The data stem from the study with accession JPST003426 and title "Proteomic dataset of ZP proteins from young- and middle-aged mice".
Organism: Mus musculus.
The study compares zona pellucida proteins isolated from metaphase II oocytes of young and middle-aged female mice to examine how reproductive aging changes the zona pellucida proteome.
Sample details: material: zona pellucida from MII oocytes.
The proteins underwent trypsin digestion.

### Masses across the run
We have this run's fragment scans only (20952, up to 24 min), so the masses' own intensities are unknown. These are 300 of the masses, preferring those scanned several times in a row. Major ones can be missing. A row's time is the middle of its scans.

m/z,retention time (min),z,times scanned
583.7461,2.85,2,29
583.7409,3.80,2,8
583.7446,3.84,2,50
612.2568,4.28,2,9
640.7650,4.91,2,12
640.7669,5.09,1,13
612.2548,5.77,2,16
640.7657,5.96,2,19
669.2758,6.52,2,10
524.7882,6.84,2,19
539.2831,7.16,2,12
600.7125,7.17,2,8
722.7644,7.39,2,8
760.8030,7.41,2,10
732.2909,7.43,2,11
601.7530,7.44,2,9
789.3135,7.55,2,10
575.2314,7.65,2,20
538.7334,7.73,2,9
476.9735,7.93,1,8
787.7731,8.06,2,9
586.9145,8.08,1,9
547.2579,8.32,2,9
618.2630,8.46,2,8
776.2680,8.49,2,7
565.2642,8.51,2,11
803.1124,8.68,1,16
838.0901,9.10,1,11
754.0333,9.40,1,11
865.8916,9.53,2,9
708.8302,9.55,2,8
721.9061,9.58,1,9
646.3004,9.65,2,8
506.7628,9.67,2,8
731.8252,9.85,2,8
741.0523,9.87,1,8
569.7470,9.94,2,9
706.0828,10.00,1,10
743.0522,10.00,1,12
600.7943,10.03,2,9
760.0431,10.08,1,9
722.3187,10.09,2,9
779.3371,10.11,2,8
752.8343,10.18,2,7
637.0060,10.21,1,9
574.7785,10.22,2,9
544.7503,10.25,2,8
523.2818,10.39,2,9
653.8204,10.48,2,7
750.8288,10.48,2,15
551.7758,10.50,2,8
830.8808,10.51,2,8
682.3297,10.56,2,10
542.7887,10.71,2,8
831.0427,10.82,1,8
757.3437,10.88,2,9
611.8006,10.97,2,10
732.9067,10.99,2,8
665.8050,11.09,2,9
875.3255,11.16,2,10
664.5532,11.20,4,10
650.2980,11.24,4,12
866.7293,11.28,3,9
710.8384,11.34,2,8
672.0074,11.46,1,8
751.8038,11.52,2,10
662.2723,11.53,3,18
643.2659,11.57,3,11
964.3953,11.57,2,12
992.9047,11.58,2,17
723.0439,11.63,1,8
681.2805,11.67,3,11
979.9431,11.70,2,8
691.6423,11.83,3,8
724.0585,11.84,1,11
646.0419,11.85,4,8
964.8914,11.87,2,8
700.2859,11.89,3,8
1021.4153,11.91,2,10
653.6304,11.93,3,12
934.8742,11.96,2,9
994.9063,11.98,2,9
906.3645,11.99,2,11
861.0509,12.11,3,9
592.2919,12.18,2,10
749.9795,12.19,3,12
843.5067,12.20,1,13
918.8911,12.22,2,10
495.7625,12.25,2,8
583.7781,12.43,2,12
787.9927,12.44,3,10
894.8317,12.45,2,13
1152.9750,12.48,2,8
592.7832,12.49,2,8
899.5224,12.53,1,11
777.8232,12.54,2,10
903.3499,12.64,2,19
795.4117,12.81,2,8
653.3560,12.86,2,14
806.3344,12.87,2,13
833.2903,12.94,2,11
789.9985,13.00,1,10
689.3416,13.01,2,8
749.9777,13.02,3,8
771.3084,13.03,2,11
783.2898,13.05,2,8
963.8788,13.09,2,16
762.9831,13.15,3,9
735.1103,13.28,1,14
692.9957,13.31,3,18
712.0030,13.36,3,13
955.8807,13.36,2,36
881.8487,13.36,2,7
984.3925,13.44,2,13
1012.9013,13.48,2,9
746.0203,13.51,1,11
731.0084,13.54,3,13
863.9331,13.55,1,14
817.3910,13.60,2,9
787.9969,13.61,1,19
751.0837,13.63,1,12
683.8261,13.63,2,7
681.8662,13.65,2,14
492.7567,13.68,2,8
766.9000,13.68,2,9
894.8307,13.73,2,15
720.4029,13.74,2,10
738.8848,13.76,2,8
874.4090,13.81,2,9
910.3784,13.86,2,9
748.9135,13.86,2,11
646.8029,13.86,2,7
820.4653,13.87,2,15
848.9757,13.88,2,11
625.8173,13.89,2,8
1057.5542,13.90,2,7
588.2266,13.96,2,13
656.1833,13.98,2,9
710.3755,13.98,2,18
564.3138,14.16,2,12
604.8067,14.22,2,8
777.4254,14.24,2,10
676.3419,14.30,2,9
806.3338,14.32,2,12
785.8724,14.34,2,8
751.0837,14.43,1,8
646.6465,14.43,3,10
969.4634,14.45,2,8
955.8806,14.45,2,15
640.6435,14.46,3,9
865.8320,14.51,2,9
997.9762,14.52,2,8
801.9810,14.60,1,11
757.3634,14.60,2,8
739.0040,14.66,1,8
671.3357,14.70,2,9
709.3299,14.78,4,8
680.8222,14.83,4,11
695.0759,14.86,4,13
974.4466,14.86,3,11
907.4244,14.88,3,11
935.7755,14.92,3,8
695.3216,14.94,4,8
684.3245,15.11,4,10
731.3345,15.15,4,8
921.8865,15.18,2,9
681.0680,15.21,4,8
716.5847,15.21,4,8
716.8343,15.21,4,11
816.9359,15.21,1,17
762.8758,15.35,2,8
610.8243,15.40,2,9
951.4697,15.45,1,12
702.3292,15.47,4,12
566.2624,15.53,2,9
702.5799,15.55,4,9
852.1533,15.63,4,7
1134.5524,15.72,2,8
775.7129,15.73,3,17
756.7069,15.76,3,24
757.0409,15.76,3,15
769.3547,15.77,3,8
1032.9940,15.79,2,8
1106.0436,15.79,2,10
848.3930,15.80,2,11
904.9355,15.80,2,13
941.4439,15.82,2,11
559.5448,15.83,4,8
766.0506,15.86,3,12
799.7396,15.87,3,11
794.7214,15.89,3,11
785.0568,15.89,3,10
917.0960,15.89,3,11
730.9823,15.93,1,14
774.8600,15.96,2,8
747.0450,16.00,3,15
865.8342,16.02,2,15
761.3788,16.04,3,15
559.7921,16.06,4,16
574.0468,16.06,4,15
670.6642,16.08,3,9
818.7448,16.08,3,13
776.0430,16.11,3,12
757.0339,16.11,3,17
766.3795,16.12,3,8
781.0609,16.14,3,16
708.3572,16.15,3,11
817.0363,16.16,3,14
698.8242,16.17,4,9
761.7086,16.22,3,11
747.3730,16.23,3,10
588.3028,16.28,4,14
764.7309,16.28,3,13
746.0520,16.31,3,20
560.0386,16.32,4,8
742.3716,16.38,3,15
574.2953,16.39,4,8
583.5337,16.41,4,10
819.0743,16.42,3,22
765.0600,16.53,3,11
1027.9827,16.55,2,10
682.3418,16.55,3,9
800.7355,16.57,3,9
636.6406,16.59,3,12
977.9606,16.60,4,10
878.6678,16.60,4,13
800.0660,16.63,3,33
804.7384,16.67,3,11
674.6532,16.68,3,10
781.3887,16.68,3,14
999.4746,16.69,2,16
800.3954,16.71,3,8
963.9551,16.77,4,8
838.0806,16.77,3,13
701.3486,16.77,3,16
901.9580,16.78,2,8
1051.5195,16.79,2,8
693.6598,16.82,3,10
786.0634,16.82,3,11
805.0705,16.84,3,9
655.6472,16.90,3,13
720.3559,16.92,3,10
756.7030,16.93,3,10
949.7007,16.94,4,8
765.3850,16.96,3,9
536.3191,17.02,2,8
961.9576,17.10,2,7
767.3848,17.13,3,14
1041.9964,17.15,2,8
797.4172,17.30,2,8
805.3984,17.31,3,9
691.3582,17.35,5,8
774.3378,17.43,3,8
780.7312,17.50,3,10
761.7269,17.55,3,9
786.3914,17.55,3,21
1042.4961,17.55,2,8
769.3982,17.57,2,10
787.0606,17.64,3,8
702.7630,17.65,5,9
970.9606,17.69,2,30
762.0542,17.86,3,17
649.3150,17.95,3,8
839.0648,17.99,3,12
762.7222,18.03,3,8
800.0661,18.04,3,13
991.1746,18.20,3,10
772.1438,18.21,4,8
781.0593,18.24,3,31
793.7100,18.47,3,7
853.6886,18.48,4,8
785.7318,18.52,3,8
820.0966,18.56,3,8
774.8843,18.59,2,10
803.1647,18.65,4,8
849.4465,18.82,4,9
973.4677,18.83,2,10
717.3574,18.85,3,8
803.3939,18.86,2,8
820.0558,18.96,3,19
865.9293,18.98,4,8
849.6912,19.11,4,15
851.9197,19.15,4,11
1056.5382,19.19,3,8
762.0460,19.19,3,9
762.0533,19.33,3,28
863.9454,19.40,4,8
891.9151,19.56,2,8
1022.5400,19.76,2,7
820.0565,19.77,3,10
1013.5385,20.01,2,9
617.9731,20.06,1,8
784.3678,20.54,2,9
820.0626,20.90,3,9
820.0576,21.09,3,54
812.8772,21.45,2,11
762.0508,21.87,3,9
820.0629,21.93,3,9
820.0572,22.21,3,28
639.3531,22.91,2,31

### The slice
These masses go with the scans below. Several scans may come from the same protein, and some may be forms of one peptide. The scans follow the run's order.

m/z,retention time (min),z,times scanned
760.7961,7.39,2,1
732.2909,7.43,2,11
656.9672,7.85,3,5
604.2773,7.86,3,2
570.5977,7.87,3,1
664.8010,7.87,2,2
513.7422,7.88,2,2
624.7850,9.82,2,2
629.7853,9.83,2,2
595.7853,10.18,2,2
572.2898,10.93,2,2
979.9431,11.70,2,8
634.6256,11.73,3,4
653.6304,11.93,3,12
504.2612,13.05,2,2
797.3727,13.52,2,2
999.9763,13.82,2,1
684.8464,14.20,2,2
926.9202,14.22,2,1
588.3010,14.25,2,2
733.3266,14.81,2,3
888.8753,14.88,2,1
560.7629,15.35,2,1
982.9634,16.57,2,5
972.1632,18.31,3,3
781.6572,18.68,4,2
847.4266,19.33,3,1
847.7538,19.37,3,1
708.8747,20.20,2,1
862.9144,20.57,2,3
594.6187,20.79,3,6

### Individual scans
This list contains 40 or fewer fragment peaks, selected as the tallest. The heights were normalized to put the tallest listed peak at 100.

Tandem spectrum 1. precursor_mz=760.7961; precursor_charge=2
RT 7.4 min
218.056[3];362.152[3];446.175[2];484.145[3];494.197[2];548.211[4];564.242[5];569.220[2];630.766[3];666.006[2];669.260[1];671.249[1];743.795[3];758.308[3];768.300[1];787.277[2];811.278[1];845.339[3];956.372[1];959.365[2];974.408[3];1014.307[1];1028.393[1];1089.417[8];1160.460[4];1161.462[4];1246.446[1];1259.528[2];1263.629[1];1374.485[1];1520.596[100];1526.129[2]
Rank 1: TC(cam)VADESH(cam)AGC(cam)EK
Reliability: unlikely
Other possibilities: none close
From: Albumin (ALB, P02769, Bos taurus), a common contaminant, if the peptide is right
What each peak is: 564.242: y5, 956.372: y8-H2O, 974.408: y8, 1028.393: b9, 1089.417: y9, 1160.460: y10, 1161.462: y10 isotope, 1259.528: y11, 1374.485: b12, 1520.596: precursor

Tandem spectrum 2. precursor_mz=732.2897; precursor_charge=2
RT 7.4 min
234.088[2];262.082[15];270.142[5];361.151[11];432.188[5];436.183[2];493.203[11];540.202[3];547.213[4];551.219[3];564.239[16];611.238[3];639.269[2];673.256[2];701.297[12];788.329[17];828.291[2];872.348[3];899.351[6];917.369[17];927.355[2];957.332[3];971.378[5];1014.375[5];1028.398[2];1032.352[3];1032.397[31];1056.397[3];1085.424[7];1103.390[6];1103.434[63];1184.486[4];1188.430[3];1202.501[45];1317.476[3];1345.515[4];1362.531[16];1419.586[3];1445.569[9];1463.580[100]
Rank 1: TC(cam)VADESHAGC(cam)EK
Reliability: confident
Other possibilities: none close
From: Albumin (ALB, P02769, Bos taurus), a common contaminant
What each peak is: 234.088: a2, 262.082: b2, 361.151: b3, 432.188: b4, 436.183: y3, 493.203: y4, 547.213: b5, 564.239: y5, 673.256: y12-NH3^2, 701.297: y6, 788.329: y7, 917.369: y8, 971.378: b9, 1028.398: b10, 1032.397: y9, 1085.424: y10-H2O, 1103.434: y10, 1184.486: y11-H2O, 1188.430: b11, 1202.501: y11, 1317.476: b12, 1345.515: y12-NH3, 1362.531: y12, 1463.580: precursor

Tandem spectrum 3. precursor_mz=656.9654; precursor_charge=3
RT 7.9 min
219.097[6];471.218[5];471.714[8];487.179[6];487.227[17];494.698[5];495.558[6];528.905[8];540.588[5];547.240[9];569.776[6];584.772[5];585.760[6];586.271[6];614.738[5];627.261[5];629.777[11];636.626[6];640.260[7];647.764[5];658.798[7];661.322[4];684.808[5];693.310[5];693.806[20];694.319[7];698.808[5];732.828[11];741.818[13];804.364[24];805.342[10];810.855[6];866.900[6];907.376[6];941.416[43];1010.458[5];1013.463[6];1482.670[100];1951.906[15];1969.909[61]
Rank 1: TTFHPAGSSAAHSGH(cam)YQR
Reliability: unlikely
Other possibilities: none close
From: Zona pellucida sperm-binding protein 2 (Zp2, P20239), if the peptide is right
What each peak is: 471.218: y7^2, 487.227: b4, 585.760: y10^2, 684.808: y13-NH3^2, 693.310: y13^2, 694.319: b7-H2O, 732.828: y14-H2O^2, 804.364: y6, 941.416: y7, 1010.458: b11-H2O, 1482.670: y14

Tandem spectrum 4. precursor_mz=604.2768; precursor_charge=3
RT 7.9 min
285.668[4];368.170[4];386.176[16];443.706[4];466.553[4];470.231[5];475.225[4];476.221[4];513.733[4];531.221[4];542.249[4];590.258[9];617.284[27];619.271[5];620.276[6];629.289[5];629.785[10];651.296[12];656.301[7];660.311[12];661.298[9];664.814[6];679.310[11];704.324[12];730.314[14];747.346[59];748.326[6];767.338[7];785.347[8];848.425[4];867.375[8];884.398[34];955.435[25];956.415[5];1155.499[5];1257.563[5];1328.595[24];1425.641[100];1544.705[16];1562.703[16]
Rank 1: TFHPAGSSAAHSGHYQR
Reliability: confident
Other possibilities: none close
From: Zona pellucida sperm-binding protein 2 (Zp2, P20239)
What each peak is: 368.170: b3-H2O, 386.176: b3, 513.733: y9^2, 620.276: y12-H2O^2, 629.289: y12^2, 660.311: y5, 704.324: y14-H2O^2, 730.314: y6-NH3, 747.346: y6, 767.338: b8-H2O, 785.347: b8, 867.375: y7-NH3, 884.398: y7, 955.435: y8, 1257.563: y12, 1328.595: y13, 1425.641: y14, 1544.705: y15-H2O, 1562.703: y15

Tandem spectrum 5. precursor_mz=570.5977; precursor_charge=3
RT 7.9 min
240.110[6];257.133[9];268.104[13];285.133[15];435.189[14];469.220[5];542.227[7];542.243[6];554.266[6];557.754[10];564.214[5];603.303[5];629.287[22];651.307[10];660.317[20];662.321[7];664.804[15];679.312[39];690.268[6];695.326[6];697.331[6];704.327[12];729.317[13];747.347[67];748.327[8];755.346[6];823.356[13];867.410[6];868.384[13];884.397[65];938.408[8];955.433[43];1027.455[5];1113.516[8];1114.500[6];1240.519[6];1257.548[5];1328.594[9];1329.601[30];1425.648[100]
Relative to scan 4, the neutral mass is about 101.04 Da lighter. Recurring here: that scan's y5, y6, y7, y8, y12, y12^2, y13 and y14. Shifted by that mass: scan 4's b3 to 285.133 (b2 here).
Rank 1: FHPAGSSAAHSGHYQR
Reliability: confident
Other possibilities: none close
From: Zona pellucida sperm-binding protein 2 (Zp2, P20239)
What each peak is: 257.133: a2, 285.133: b2, 469.220: y8-H2O^2, 603.303: y4, 629.287: y12^2, 660.317: y5, 664.804: y13^2, 704.327: y14-H2O^2, 747.347: y6, 755.346: b8, 884.397: y7, 938.408: y8-NH3, 955.433: y8, 1113.516: y10, 1240.519: y12-NH3, 1257.548: y12, 1328.594: y13, 1425.648: y14

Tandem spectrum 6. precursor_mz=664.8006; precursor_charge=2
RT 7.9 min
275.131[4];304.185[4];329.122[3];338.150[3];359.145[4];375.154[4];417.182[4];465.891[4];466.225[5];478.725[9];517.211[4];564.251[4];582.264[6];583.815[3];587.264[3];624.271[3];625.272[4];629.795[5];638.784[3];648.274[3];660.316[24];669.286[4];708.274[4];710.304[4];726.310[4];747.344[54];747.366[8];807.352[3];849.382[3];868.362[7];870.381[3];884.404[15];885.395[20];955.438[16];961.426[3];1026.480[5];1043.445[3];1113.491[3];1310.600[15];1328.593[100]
Compared with scan 5, the neutral mass is about 381.18 Da lighter. The peaks in common include scan 5's y5, y6, y7, y8 and y10.
Rank 1: AGSSAAHSGHYQR
Reliability: confident
Other possibilities: none close
From: Zona pellucida sperm-binding protein 2 (Zp2, P20239)
What each peak is: 564.251: b7-H2O, 582.264: b7, 660.316: y5, 669.286: b8, 726.310: b9, 747.344: y6, 884.404: y7, 955.438: y8, 1026.480: y9, 1113.491: y10, 1328.593: precursor

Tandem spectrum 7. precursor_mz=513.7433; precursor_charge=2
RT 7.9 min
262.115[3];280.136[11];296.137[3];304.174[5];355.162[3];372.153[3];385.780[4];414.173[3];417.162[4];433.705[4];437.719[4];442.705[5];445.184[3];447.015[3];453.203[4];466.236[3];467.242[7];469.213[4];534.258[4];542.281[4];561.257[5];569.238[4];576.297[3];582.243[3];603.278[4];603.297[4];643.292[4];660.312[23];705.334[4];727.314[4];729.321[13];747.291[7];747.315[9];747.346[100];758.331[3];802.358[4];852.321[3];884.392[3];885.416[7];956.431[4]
Against scan 6, this peptide measures about 302.11 Da lighter. Recurring here: that scan's y5, y6 and y7.
Rank 1: AAHSGHYQR
Reliability: confident
Other possibilities: none close
From: Zona pellucida sperm-binding protein 2 (Zp2, P20239)
What each peak is: 280.136: b3, 433.705: y7-H2O^2, 442.705: y7^2, 466.236: y3, 469.213: y8-H2O^2, 561.257: b6, 603.297: y4, 643.292: y5-NH3, 660.312: y5, 729.321: y6-H2O, 747.346: y6, 884.392: y7

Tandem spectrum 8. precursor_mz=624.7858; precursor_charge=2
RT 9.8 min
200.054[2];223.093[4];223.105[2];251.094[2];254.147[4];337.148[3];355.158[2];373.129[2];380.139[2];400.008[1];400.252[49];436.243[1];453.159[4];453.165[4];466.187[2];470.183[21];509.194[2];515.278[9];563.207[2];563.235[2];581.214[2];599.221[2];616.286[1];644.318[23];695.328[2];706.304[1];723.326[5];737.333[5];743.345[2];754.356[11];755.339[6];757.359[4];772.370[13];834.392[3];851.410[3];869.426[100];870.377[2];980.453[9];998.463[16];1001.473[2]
Rank 1: SYEPQEDPGVK
Reliability: confident
Other possibilities: none close
From: Transaldolase (Taldo1, Q93092)
What each peak is: 223.105: a2, 254.147: internal-PGV, 337.148: internal-EPQ-H2O, 355.158: internal-EPQ, 373.129: internal-QED, 380.139: b3, 400.252: y4, 470.183: internal-PQED, 515.278: y5, 644.318: y6, 754.356: y7-H2O, 755.339: y7-NH3, 772.370: y7, 851.410: y8-H2O, 869.426: y8, 980.453: y9-H2O, 998.463: y9

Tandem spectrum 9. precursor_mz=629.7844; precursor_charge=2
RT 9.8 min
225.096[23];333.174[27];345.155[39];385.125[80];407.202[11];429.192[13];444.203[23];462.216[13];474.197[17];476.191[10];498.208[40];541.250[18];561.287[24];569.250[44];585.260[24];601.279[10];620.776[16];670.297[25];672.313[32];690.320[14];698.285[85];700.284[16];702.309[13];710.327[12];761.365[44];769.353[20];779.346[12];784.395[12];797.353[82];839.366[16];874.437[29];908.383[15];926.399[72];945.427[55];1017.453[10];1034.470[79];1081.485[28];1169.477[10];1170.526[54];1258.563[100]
Rank 1: SHC(cam)IAEVEKDA
Reliability: confident
Other possibilities: none close
From: Albumin (ALB, P02769, Bos taurus), a common contaminant
What each peak is: 225.096: b2, 333.174: y3, 345.155: internal-C(cam)IA, 385.125: b3, 429.192: internal-AEVE, 444.203: y4-H2O, 462.216: y4, 474.197: internal-C(cam)IAE, 498.208: b4, 541.250: a5, 561.287: y5, 569.250: b5, 585.260: b10^2, 620.776: precursor-H2O^2, 672.313: y6-H2O, 690.320: y6, 698.285: b6, 761.365: y7, 769.353: a7, 779.346: b7-H2O, 797.353: b7, 874.437: y8, 908.383: b8-H2O, 926.399: b8, 1017.453: y9-NH3, 1034.470: y9, 1258.563: precursor

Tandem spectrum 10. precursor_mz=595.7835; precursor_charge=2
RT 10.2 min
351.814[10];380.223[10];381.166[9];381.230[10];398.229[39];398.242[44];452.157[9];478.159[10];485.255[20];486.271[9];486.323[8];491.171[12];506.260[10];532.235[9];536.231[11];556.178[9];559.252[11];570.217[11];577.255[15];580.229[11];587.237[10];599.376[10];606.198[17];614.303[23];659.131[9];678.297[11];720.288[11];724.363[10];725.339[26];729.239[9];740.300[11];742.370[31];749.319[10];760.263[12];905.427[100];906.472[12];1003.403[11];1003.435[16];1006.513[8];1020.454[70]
Rank 1: (cam)-LDYQESPPGK
Reliability: probable
Other possibilities: none close
From: Inter-alpha-trypsin inhibitor heavy chain H4 (ITIH4, Q3T052, Bos taurus), a common contaminant
What each peak is: 380.223: y4-H2O, 398.242: y4, 559.252: b4-H2O, 577.255: b4, 614.303: y6, 724.363: y7-H2O, 725.339: y7-NH3, 742.370: y7, 905.427: y8, 1003.435: y9-NH3, 1020.454: y9

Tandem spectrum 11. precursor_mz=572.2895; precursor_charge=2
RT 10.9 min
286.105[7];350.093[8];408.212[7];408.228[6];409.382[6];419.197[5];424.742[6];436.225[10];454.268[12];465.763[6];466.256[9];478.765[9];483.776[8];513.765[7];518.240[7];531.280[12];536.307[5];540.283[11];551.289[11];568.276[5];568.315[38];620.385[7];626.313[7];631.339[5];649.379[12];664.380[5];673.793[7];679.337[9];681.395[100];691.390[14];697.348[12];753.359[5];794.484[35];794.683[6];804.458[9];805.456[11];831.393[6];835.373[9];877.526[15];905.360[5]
Rank 1: DSM(ox)LLNAHVK
Reliability: probable
Other possibilities: none close
From: Zona pellucida sperm-binding protein 2 (Zp2, P20239)
What each peak is: 286.105: b3-CH4SO, 454.268: y4, 551.289: y5-NH3, 568.315: y5, 626.313: b6-CH4SO, 664.380: y6-NH3, 681.395: y6, 697.348: b7-CH4SO, 794.484: y7, 877.526: y8-CH4SO

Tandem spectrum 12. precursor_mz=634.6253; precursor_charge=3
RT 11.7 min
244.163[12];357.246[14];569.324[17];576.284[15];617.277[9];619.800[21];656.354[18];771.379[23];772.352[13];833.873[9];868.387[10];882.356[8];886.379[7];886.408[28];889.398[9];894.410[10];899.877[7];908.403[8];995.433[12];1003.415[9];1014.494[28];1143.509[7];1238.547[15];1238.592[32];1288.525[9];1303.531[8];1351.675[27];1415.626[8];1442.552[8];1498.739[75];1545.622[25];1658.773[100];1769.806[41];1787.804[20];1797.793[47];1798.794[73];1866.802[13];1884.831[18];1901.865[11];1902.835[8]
Rank 1: NEC(cam)FLSHKDDSPDLPK
Reliability: confident
Other possibilities: none close
From: Albumin (ALB, P02769, Bos taurus), a common contaminant
What each peak is: 244.163: y2, 357.246: y3, 569.324: y5, 576.284: y10^2, 619.800: y11^2, 656.354: y6, 771.379: y7, 886.408: y8, 894.410: y15^2, 1014.494: y9, 1238.592: y11, 1351.675: y12, 1498.739: y13, 1545.622: b13, 1658.773: y14, 1769.806: y15-H2O, 1787.804: y15, 1901.865: precursor

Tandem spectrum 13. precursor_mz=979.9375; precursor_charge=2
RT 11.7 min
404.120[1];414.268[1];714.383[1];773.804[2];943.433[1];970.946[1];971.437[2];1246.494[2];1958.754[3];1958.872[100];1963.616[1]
Rank 1: no peptide assigned

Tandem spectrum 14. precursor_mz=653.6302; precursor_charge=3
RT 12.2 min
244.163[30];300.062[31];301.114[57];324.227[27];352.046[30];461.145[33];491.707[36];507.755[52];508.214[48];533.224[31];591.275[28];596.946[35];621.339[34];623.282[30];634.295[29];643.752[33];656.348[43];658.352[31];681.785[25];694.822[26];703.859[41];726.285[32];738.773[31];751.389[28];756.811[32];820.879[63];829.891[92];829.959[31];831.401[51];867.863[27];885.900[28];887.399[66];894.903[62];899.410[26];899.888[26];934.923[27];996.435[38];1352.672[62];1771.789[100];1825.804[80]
Rank 1: (cam)-NEC(cam)FLSHKDDSPDLPK
Reliability: unlikely
Other possibilities: NE(cam)C(cam)FLSHKDDSPDLPK - unlikely
The peaks do not settle the modification site.
From: Albumin (ALB, P02769, Bos taurus), a common contaminant, if the peptide is right
What each peak is under the best match: 244.163: y2, 301.114: b2, 461.145: b3, 507.755: y9^2, 643.752: b10-NH3^2, 656.348: y6, 820.879: y14-H2O^2, 829.891: y14^2, 885.900: y15-NH3^2

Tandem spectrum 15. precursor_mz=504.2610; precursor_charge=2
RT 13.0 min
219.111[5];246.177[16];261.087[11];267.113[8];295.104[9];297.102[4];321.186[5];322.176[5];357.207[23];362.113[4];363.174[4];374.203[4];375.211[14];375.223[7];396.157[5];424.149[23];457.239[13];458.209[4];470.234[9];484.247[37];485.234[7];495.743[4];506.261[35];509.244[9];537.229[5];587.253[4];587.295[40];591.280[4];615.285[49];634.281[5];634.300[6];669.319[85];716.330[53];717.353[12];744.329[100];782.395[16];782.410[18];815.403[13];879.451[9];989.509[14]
Rank 1: QPIYMEVK
Reliability: confident
Other possibilities: none close
From: Zona pellucida sperm-binding protein 2 (Zp2, P20239)
What each peak is: 246.177: y2, 261.087: internal-ME, 321.186: b3-H2O, 322.176: b3-NH3, 357.207: y3-H2O, 374.203: internal-PIY, 375.223: y3, 424.149: internal-YME, 484.247: b4-H2O, 485.234: b4-NH3, 495.743: precursor-NH3^2, 506.261: y4, 537.229: internal-IYME, 615.285: b5-H2O, 634.281: internal-PIYME, 669.319: y5, 744.329: b6-H2O, 782.410: y6, 879.451: y7

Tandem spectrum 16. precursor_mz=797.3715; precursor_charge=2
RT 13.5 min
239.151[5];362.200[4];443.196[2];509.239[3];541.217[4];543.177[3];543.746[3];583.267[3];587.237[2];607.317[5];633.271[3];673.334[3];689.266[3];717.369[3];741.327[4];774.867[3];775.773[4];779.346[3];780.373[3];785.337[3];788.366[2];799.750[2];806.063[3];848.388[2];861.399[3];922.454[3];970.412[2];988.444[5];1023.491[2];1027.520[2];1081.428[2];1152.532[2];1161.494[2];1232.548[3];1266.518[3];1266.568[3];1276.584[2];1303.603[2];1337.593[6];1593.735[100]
Rank 1: K(cam)AADETWEPFASGK
Reliability: unlikely
Other possibilities: (cam)-KAADETWEPFASGK - unlikely
The peaks do not settle the modification site.
From: Transthyretin (TTR, O46375, Bos taurus), a common contaminant, if the peptide is right
What each peak is under the best match: 239.151: b2-H2O, 362.200: y4, 717.369: y7-H2O, 788.366: precursor-H2O^2, 970.412: b8-H2O, 988.444: b8, 1232.548: b10, 1266.568: y11, 1303.603: b11, 1337.593: y12

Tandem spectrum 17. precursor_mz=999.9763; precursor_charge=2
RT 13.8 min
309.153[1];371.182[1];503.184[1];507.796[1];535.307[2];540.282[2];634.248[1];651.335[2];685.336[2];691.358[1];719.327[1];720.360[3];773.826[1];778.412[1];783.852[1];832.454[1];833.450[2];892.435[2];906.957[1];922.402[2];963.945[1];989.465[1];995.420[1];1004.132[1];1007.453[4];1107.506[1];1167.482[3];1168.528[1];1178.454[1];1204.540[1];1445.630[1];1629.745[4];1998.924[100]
Rank 1: (cam)-ADLAKYIC(cam)DNQDTISSK
Reliability: unlikely
Other possibilities: ADLAK(cam)YIC(cam)DNQDTISSK - unlikely; AD(cam)LAKYIC(cam)DNQDTISSK - unlikely
The peaks do not settle the modification site.
From: Albumin (ALB, P02769, Bos taurus), a common contaminant, if the peptide is right
What each peak is under the best match: 535.307: y5, 832.454: b7, 892.435: y8, 989.465: y9-H2O, 1007.453: y9, 1107.506: b9, 1167.482: y10, 1204.540: b10-NH3, 1998.924: precursor

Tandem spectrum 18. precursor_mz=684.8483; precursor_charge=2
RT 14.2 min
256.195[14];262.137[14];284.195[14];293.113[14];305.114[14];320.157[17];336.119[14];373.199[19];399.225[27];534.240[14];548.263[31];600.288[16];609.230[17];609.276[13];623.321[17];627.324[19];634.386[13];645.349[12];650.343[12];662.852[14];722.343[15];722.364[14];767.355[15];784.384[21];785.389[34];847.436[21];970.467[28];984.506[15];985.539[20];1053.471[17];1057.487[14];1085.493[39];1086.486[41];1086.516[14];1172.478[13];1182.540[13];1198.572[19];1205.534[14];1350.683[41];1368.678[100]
Rank 1: (cam)-ILDWHVANTDK
Reliability: probable
Other possibilities: none close
From: Transaldolase (Taldo1, Q93092)
What each peak is: 262.137: y2, 284.195: b2, 399.225: b3, 534.240: y9-H2O^2, 548.263: y5, 767.355: y7-NH3, 784.384: y7, 970.467: y8, 1085.493: y9, 1198.572: y10, 1368.678: precursor

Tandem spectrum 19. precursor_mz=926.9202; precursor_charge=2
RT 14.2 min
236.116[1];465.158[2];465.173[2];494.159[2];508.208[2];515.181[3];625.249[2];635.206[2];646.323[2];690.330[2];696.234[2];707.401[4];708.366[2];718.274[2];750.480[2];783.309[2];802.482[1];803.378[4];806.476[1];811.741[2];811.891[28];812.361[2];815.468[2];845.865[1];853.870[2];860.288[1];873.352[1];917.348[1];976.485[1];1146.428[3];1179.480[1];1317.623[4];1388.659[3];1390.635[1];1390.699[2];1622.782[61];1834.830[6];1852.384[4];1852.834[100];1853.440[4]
Rank 1: DDPHAC(cam)YSTVFDK(cam)LK
Reliability: unlikely
Other possibilities: DDPHAC(cam)YSTVFD(cam)KLK - unlikely
The peaks do not settle the modification site.
From: Albumin (ALB, P02769, Bos taurus), a common contaminant, if the peptide is right
What each peak is under the best match: 465.173: b4, 515.181: b9-H2O^2, 696.234: b6, 707.401: y5, 803.378: y13-NH3^2, 806.476: y6, 811.891: y13^2, 853.870: b14^2, 1622.782: y13, 1852.834: precursor

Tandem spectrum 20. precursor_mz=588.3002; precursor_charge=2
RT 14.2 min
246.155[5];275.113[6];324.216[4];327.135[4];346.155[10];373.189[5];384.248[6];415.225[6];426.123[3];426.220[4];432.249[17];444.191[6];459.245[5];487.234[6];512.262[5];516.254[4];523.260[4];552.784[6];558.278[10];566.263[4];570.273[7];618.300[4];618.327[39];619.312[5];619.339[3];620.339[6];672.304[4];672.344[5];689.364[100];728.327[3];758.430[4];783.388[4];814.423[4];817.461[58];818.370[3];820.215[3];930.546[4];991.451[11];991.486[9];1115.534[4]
Rank 1: unassigned

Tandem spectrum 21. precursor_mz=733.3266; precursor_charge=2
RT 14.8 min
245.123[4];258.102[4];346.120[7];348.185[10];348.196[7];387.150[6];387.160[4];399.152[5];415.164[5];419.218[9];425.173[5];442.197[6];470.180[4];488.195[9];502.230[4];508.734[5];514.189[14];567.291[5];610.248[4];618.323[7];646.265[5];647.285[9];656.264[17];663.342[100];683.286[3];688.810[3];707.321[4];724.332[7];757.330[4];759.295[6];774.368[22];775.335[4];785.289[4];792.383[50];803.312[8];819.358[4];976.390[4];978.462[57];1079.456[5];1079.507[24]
Rank 1: unassigned

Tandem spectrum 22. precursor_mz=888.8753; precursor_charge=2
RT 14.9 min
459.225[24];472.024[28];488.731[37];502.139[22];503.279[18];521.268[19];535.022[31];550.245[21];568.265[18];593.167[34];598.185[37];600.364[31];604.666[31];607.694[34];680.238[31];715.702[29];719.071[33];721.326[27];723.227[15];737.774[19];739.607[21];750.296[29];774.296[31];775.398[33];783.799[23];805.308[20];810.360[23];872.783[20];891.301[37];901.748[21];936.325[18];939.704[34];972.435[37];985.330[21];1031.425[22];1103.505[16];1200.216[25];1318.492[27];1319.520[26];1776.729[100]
Rank 1: IVMDGC(cam)EYELDNYR
Reliability: possible
Other possibilities: none close
From: Zona pellucida sperm-binding protein 2 (Zp2, P20239), if the peptide is right
What each peak is: 459.225: b4, 774.296: y12-NH3^2, 805.308: b7, 972.435: y7

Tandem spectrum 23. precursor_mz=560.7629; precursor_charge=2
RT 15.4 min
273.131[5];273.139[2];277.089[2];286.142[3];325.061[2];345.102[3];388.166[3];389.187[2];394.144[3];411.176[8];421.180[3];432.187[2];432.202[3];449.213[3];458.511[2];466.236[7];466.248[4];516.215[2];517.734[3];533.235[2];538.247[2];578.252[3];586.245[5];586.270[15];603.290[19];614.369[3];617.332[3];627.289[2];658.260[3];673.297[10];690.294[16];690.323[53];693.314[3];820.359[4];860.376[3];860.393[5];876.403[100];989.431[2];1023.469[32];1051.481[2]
Rank 1: PFWSHYQR
Reliability: confident
Other possibilities: none close
From: Zona pellucida sperm-binding protein 1 (Zp1, Q62005)
What each peak is: 411.176: internal-WSH, 421.180: internal-FWS, 449.213: y3-NH3, 466.236: y3, 516.215: internal-SHYQ, 586.270: y4-NH3, 603.290: y4, 673.297: y5-NH3, 690.323: y5, 876.403: y6, 1023.469: y7

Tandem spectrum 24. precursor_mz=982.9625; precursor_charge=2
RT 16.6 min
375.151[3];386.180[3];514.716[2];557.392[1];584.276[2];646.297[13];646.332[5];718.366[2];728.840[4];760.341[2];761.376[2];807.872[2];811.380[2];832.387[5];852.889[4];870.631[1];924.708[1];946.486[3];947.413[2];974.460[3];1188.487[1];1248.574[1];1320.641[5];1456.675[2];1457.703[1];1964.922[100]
Rank 1: LFTFHADIC(cam)TLPDTE(cam)K
Reliability: unlikely
Other possibilities: LFTFHADIC(cam)TLPD(cam)TEK - unlikely
The peaks do not settle the modification site.
From: Albumin (ALB, P02769, Bos taurus), a common contaminant, if the peptide is right
What each peak is under the best match: 386.180: internal-TFH, 646.297: y5, 646.332: b5, 728.840: y12^2, 807.872: b14-H2O^2, 832.387: b7, 852.889: y14^2, 974.460: precursor-NH3^2, 1248.574: y10, 1456.675: y12, 1964.922: precursor

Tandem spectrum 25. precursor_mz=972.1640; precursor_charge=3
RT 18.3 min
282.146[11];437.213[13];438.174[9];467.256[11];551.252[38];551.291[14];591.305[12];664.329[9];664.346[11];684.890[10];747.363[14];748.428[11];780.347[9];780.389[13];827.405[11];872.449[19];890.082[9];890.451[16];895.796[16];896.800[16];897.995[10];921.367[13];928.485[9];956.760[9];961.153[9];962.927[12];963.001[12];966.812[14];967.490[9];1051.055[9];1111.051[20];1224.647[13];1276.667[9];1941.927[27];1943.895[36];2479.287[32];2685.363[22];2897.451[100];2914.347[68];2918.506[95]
Rank 1: LGEHNINVLEGNEQFIDAAN(deam)IIKHPK
Reliability: unlikely
Other possibilities: LGEHNINVLEGNEQ(deam)FIDAANIIKHPK - unlikely; LGEHNINVLEGN(deam)EQFIDAANIIKHPK - unlikely
The peaks do not settle the modification site.
From: trypsin (Try10, Q792Z1), if the peptide is right
What each peak is under the best match: 282.146: b3-H2O, 437.213: b4, 551.252: b5, 551.291: b10-H2O^2, 664.346: b6, 748.428: y13^2, 963.001: y17^2

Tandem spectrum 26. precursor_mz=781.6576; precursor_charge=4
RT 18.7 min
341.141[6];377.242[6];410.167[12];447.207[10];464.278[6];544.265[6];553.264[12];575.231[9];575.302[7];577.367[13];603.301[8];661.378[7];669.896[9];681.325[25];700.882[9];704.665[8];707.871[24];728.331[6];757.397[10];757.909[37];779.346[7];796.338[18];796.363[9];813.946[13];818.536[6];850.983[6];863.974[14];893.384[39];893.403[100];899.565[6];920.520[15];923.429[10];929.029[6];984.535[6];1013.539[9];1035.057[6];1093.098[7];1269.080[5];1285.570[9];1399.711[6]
Rank 1: GHPSPEAFVKPGPLVLVLQTYPDQSYQR
Reliability: probable
Other possibilities: none close
From: Zona pellucida sperm-binding protein 2 (Zp2, P20239)
What each peak is: 341.141: internal-PDQ, 447.207: y7^2, 553.264: y4, 577.367: internal-PGPLVL, 681.325: y5, 707.871: b14^2, 813.946: b16^2, 893.403: y7, 1285.570: y10

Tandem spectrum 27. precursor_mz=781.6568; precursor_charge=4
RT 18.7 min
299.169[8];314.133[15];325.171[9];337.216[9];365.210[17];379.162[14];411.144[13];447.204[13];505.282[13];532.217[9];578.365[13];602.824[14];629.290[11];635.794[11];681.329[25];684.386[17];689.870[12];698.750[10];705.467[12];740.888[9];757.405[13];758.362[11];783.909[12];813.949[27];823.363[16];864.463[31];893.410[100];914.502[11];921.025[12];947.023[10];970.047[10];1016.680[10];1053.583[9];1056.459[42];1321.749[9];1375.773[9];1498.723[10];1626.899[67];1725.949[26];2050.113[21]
Same precursor as scan 26 and at about the same time. The peaks in common include scan 26's b16^2, y5, y7 and y7^2.
Rank 1: GHPSPEAFVKPGPLVLVLQTYPDQSYQR
Reliability: probable
Other possibilities: none close
From: Zona pellucida sperm-binding protein 2 (Zp2, P20239)
What each peak is: 314.133: internal-SPE, 379.162: internal-QSY, 447.204: y7^2, 505.282: b15^3, 629.290: internal-PSPEAF, 681.329: y5, 757.405: b15^2, 813.949: b16^2, 823.363: b8, 893.410: y7, 1056.459: y8, 1626.899: b16, 1725.949: b17, 2050.113: b20-H2O

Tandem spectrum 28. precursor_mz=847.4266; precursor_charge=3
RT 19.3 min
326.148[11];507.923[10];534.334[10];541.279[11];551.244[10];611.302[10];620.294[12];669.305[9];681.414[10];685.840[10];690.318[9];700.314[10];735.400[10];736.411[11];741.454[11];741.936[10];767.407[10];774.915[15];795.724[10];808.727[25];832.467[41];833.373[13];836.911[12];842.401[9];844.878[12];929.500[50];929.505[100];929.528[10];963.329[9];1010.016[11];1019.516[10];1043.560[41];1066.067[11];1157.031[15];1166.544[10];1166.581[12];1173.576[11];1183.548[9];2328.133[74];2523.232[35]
Rank 1: VIYENEIHALWENPPSNIVFR
Reliability: probable
Other possibilities: none close
From: Zona pellucida sperm-binding protein 2 (Zp2, P20239)
What each peak is: 534.334: y4, 832.467: y7, 929.528: y8, 1010.016: y17-NH3^2, 1043.560: y9, 2328.133: y19

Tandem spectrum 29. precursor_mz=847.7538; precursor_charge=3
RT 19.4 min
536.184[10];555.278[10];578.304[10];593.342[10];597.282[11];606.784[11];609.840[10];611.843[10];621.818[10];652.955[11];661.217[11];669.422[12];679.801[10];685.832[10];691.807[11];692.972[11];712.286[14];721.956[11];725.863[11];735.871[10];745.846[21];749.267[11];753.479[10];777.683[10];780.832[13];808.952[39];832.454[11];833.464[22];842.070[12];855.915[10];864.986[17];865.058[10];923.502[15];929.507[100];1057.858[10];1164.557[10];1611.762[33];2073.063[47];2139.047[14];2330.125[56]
Rank 1: VIYENEIHALWENPPSNIVFR picked at isotope +1
Reliability: unlikely
Other possibilities: VIYENEIHALWEN(deam)PPSNIVFR - unlikely; VIYEN(deam)EIHALWENPPSNIVFR - unlikely
From: Zona pellucida sperm-binding protein 2 (Zp2, P20239), if the peptide is right
What each peak is under the best match: 578.304: y10-NH3^2, 832.454: y7, 833.464: y7 isotope, 929.507: y8, 1164.557: y19^2, 1611.762: b13

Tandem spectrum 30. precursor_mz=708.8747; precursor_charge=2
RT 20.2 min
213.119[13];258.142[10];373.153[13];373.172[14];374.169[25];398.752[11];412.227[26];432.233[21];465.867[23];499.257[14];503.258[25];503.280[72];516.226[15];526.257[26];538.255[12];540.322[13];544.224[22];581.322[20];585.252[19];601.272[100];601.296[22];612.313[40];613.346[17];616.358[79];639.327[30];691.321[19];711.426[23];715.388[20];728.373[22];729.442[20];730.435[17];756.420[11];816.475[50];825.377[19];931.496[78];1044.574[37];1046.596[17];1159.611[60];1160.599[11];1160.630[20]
Rank 1: unknown

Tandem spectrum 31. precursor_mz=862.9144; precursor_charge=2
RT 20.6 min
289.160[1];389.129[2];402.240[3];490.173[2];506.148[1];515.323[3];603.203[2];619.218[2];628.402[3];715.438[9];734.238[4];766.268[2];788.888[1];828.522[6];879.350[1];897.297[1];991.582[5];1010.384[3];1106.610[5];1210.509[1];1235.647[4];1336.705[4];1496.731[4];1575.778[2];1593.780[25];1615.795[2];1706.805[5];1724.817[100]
Rank 1: MPC(cam)TEDYLSLILNR
Reliability: confident
Other possibilities: none close
From: Albumin (ALB, P02769, Bos taurus), a common contaminant
What each peak is: 289.160: y2, 389.129: b3, 402.240: y3, 490.173: b4, 506.148: internal-C(cam)TED, 515.323: y4, 603.203: internal-PC(cam)TED, 619.218: b5, 628.402: y5, 715.438: y6, 734.238: b6, 766.268: internal-PC(cam)TEDY, 788.888: y13-NH3^2, 828.522: y7, 897.297: b7, 991.582: y8, 1010.384: b8, 1106.610: y9, 1210.509: b10, 1235.647: y10, 1336.705: y11, 1496.731: y12, 1575.778: y13-H2O, 1593.780: y13, 1724.817: precursor

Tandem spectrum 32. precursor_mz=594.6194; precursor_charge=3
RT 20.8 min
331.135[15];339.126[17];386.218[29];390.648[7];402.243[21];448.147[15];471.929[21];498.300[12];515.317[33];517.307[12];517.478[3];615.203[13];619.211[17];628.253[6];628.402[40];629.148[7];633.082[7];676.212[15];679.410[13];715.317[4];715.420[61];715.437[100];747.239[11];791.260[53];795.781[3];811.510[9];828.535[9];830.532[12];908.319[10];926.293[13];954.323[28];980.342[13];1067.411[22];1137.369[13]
Rank 1: (cam)-MPC(cam)TEDYLSLILNR
Reliability: unlikely
Other possibilities: M(cam)PC(cam)TEDYLSLILNR - unlikely
The peaks do not settle the modification site.
From: Albumin (ALB, P02769, Bos taurus), a common contaminant, if the peptide is right
What each peak is under the best match: 402.243: y3, 498.300: y4-NH3, 515.317: y4, 628.402: y5, 715.437: y6, 791.260: b6, 811.510: y7-NH3, 828.535: y7, 954.323: b7, 1067.411: b8

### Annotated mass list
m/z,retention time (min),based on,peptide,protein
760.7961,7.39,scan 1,TC(cam)VADESH(cam)AGC(cam)EK (only a guess),"ALB of Bos taurus, a contaminant, if the peptide is right"
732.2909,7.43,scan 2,TC(cam)VADESHAGC(cam)EK,"ALB of Bos taurus, a contaminant"
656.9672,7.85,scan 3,TTFHPAGSSAAHSGH(cam)YQR (only a guess),"Zp2, if the peptide is right"
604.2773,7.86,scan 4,TFHPAGSSAAHSGHYQR,Zp2
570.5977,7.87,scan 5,FHPAGSSAAHSGHYQR,Zp2
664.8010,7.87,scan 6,AGSSAAHSGHYQR,Zp2
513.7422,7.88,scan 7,AAHSGHYQR,Zp2
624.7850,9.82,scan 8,SYEPQEDPGVK,Taldo1
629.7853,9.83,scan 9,SHC(cam)IAEVEKDA,"ALB of Bos taurus, a contaminant"
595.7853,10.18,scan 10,(cam)-LDYQESPPGK,"ITIH4 of Bos taurus, a contaminant"
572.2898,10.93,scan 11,DSM(ox)LLNAHVK,Zp2
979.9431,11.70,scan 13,unknown,-
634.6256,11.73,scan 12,NEC(cam)FLSHKDDSPDLPK,"ALB of Bos taurus, a contaminant"
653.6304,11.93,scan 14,(cam)-NEC(cam)FLSHKDDSPDLPK (only a guess),"ALB of Bos taurus, a contaminant, if the peptide is right"
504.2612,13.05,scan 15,QPIYMEVK,Zp2
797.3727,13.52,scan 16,K(cam)AADETWEPFASGK (only a guess),"TTR of Bos taurus, a contaminant, if the peptide is right"
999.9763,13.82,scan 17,(cam)-ADLAKYIC(cam)DNQDTISSK (only a guess),"ALB of Bos taurus, a contaminant, if the peptide is right"
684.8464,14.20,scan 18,(cam)-ILDWHVANTDK,Taldo1
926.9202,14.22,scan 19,DDPHAC(cam)YSTVFDK(cam)LK (only a guess),"ALB of Bos taurus, a contaminant, if the peptide is right"
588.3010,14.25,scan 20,unknown,-
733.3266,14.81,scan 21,unknown,-
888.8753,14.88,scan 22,IVMDGC(cam)EYELDNYR (only a guess),"Zp2, if the peptide is right"
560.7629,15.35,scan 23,PFWSHYQR,Zp1
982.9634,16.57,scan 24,LFTFHADIC(cam)TLPDTE(cam)K (only a guess),"ALB of Bos taurus, a contaminant, if the peptide is right"
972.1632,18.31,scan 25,LGEHNINVLEGNEQFIDAAN(deam)IIKHPK (only a guess),"Try10, if the peptide is right"
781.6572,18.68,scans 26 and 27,GHPSPEAFVKPGPLVLVLQTYPDQSYQR,Zp2
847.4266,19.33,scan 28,VIYENEIHALWENPPSNIVFR,Zp2
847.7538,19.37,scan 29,VIYENEIHALWENPPSNIVFR picked at isotope +1 (only a guess),"Zp2, if the peptide is right"
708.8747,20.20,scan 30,unknown,-
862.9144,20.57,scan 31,MPC(cam)TEDYLSLILNR,"ALB of Bos taurus, a contaminant"
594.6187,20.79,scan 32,(cam)-MPC(cam)TEDYLSLILNR (only a guess),"ALB of Bos taurus, a contaminant, if the peptide is right"

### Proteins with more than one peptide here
- Scans 2, 9, 12 and 31: 4 peptides of Albumin (ALB, P02769, Bos taurus), a common contaminant. These scans cover residues 76-88, 123-138, 310-320 and 469-482 of its 607 residues. Scans 1, 14, 17, 19, 24 and 32 may belong here too.
- Scans 4, 5, 6, 7, 11, 15, 26, 27 and 28: 8 peptides of Zona pellucida sperm-binding protein 2 (Zp2, P20239). These scans cover residues 428-448, 463-500, 515-522 and 569-585 of its 713 residues. Scans 3, 22 and 29 may belong here too.
- Scans 8 and 18: 2 peptides of Transaldolase (Taldo1, Q93092). These scans cover residues 193-203 and 205-215 of its 337 residues.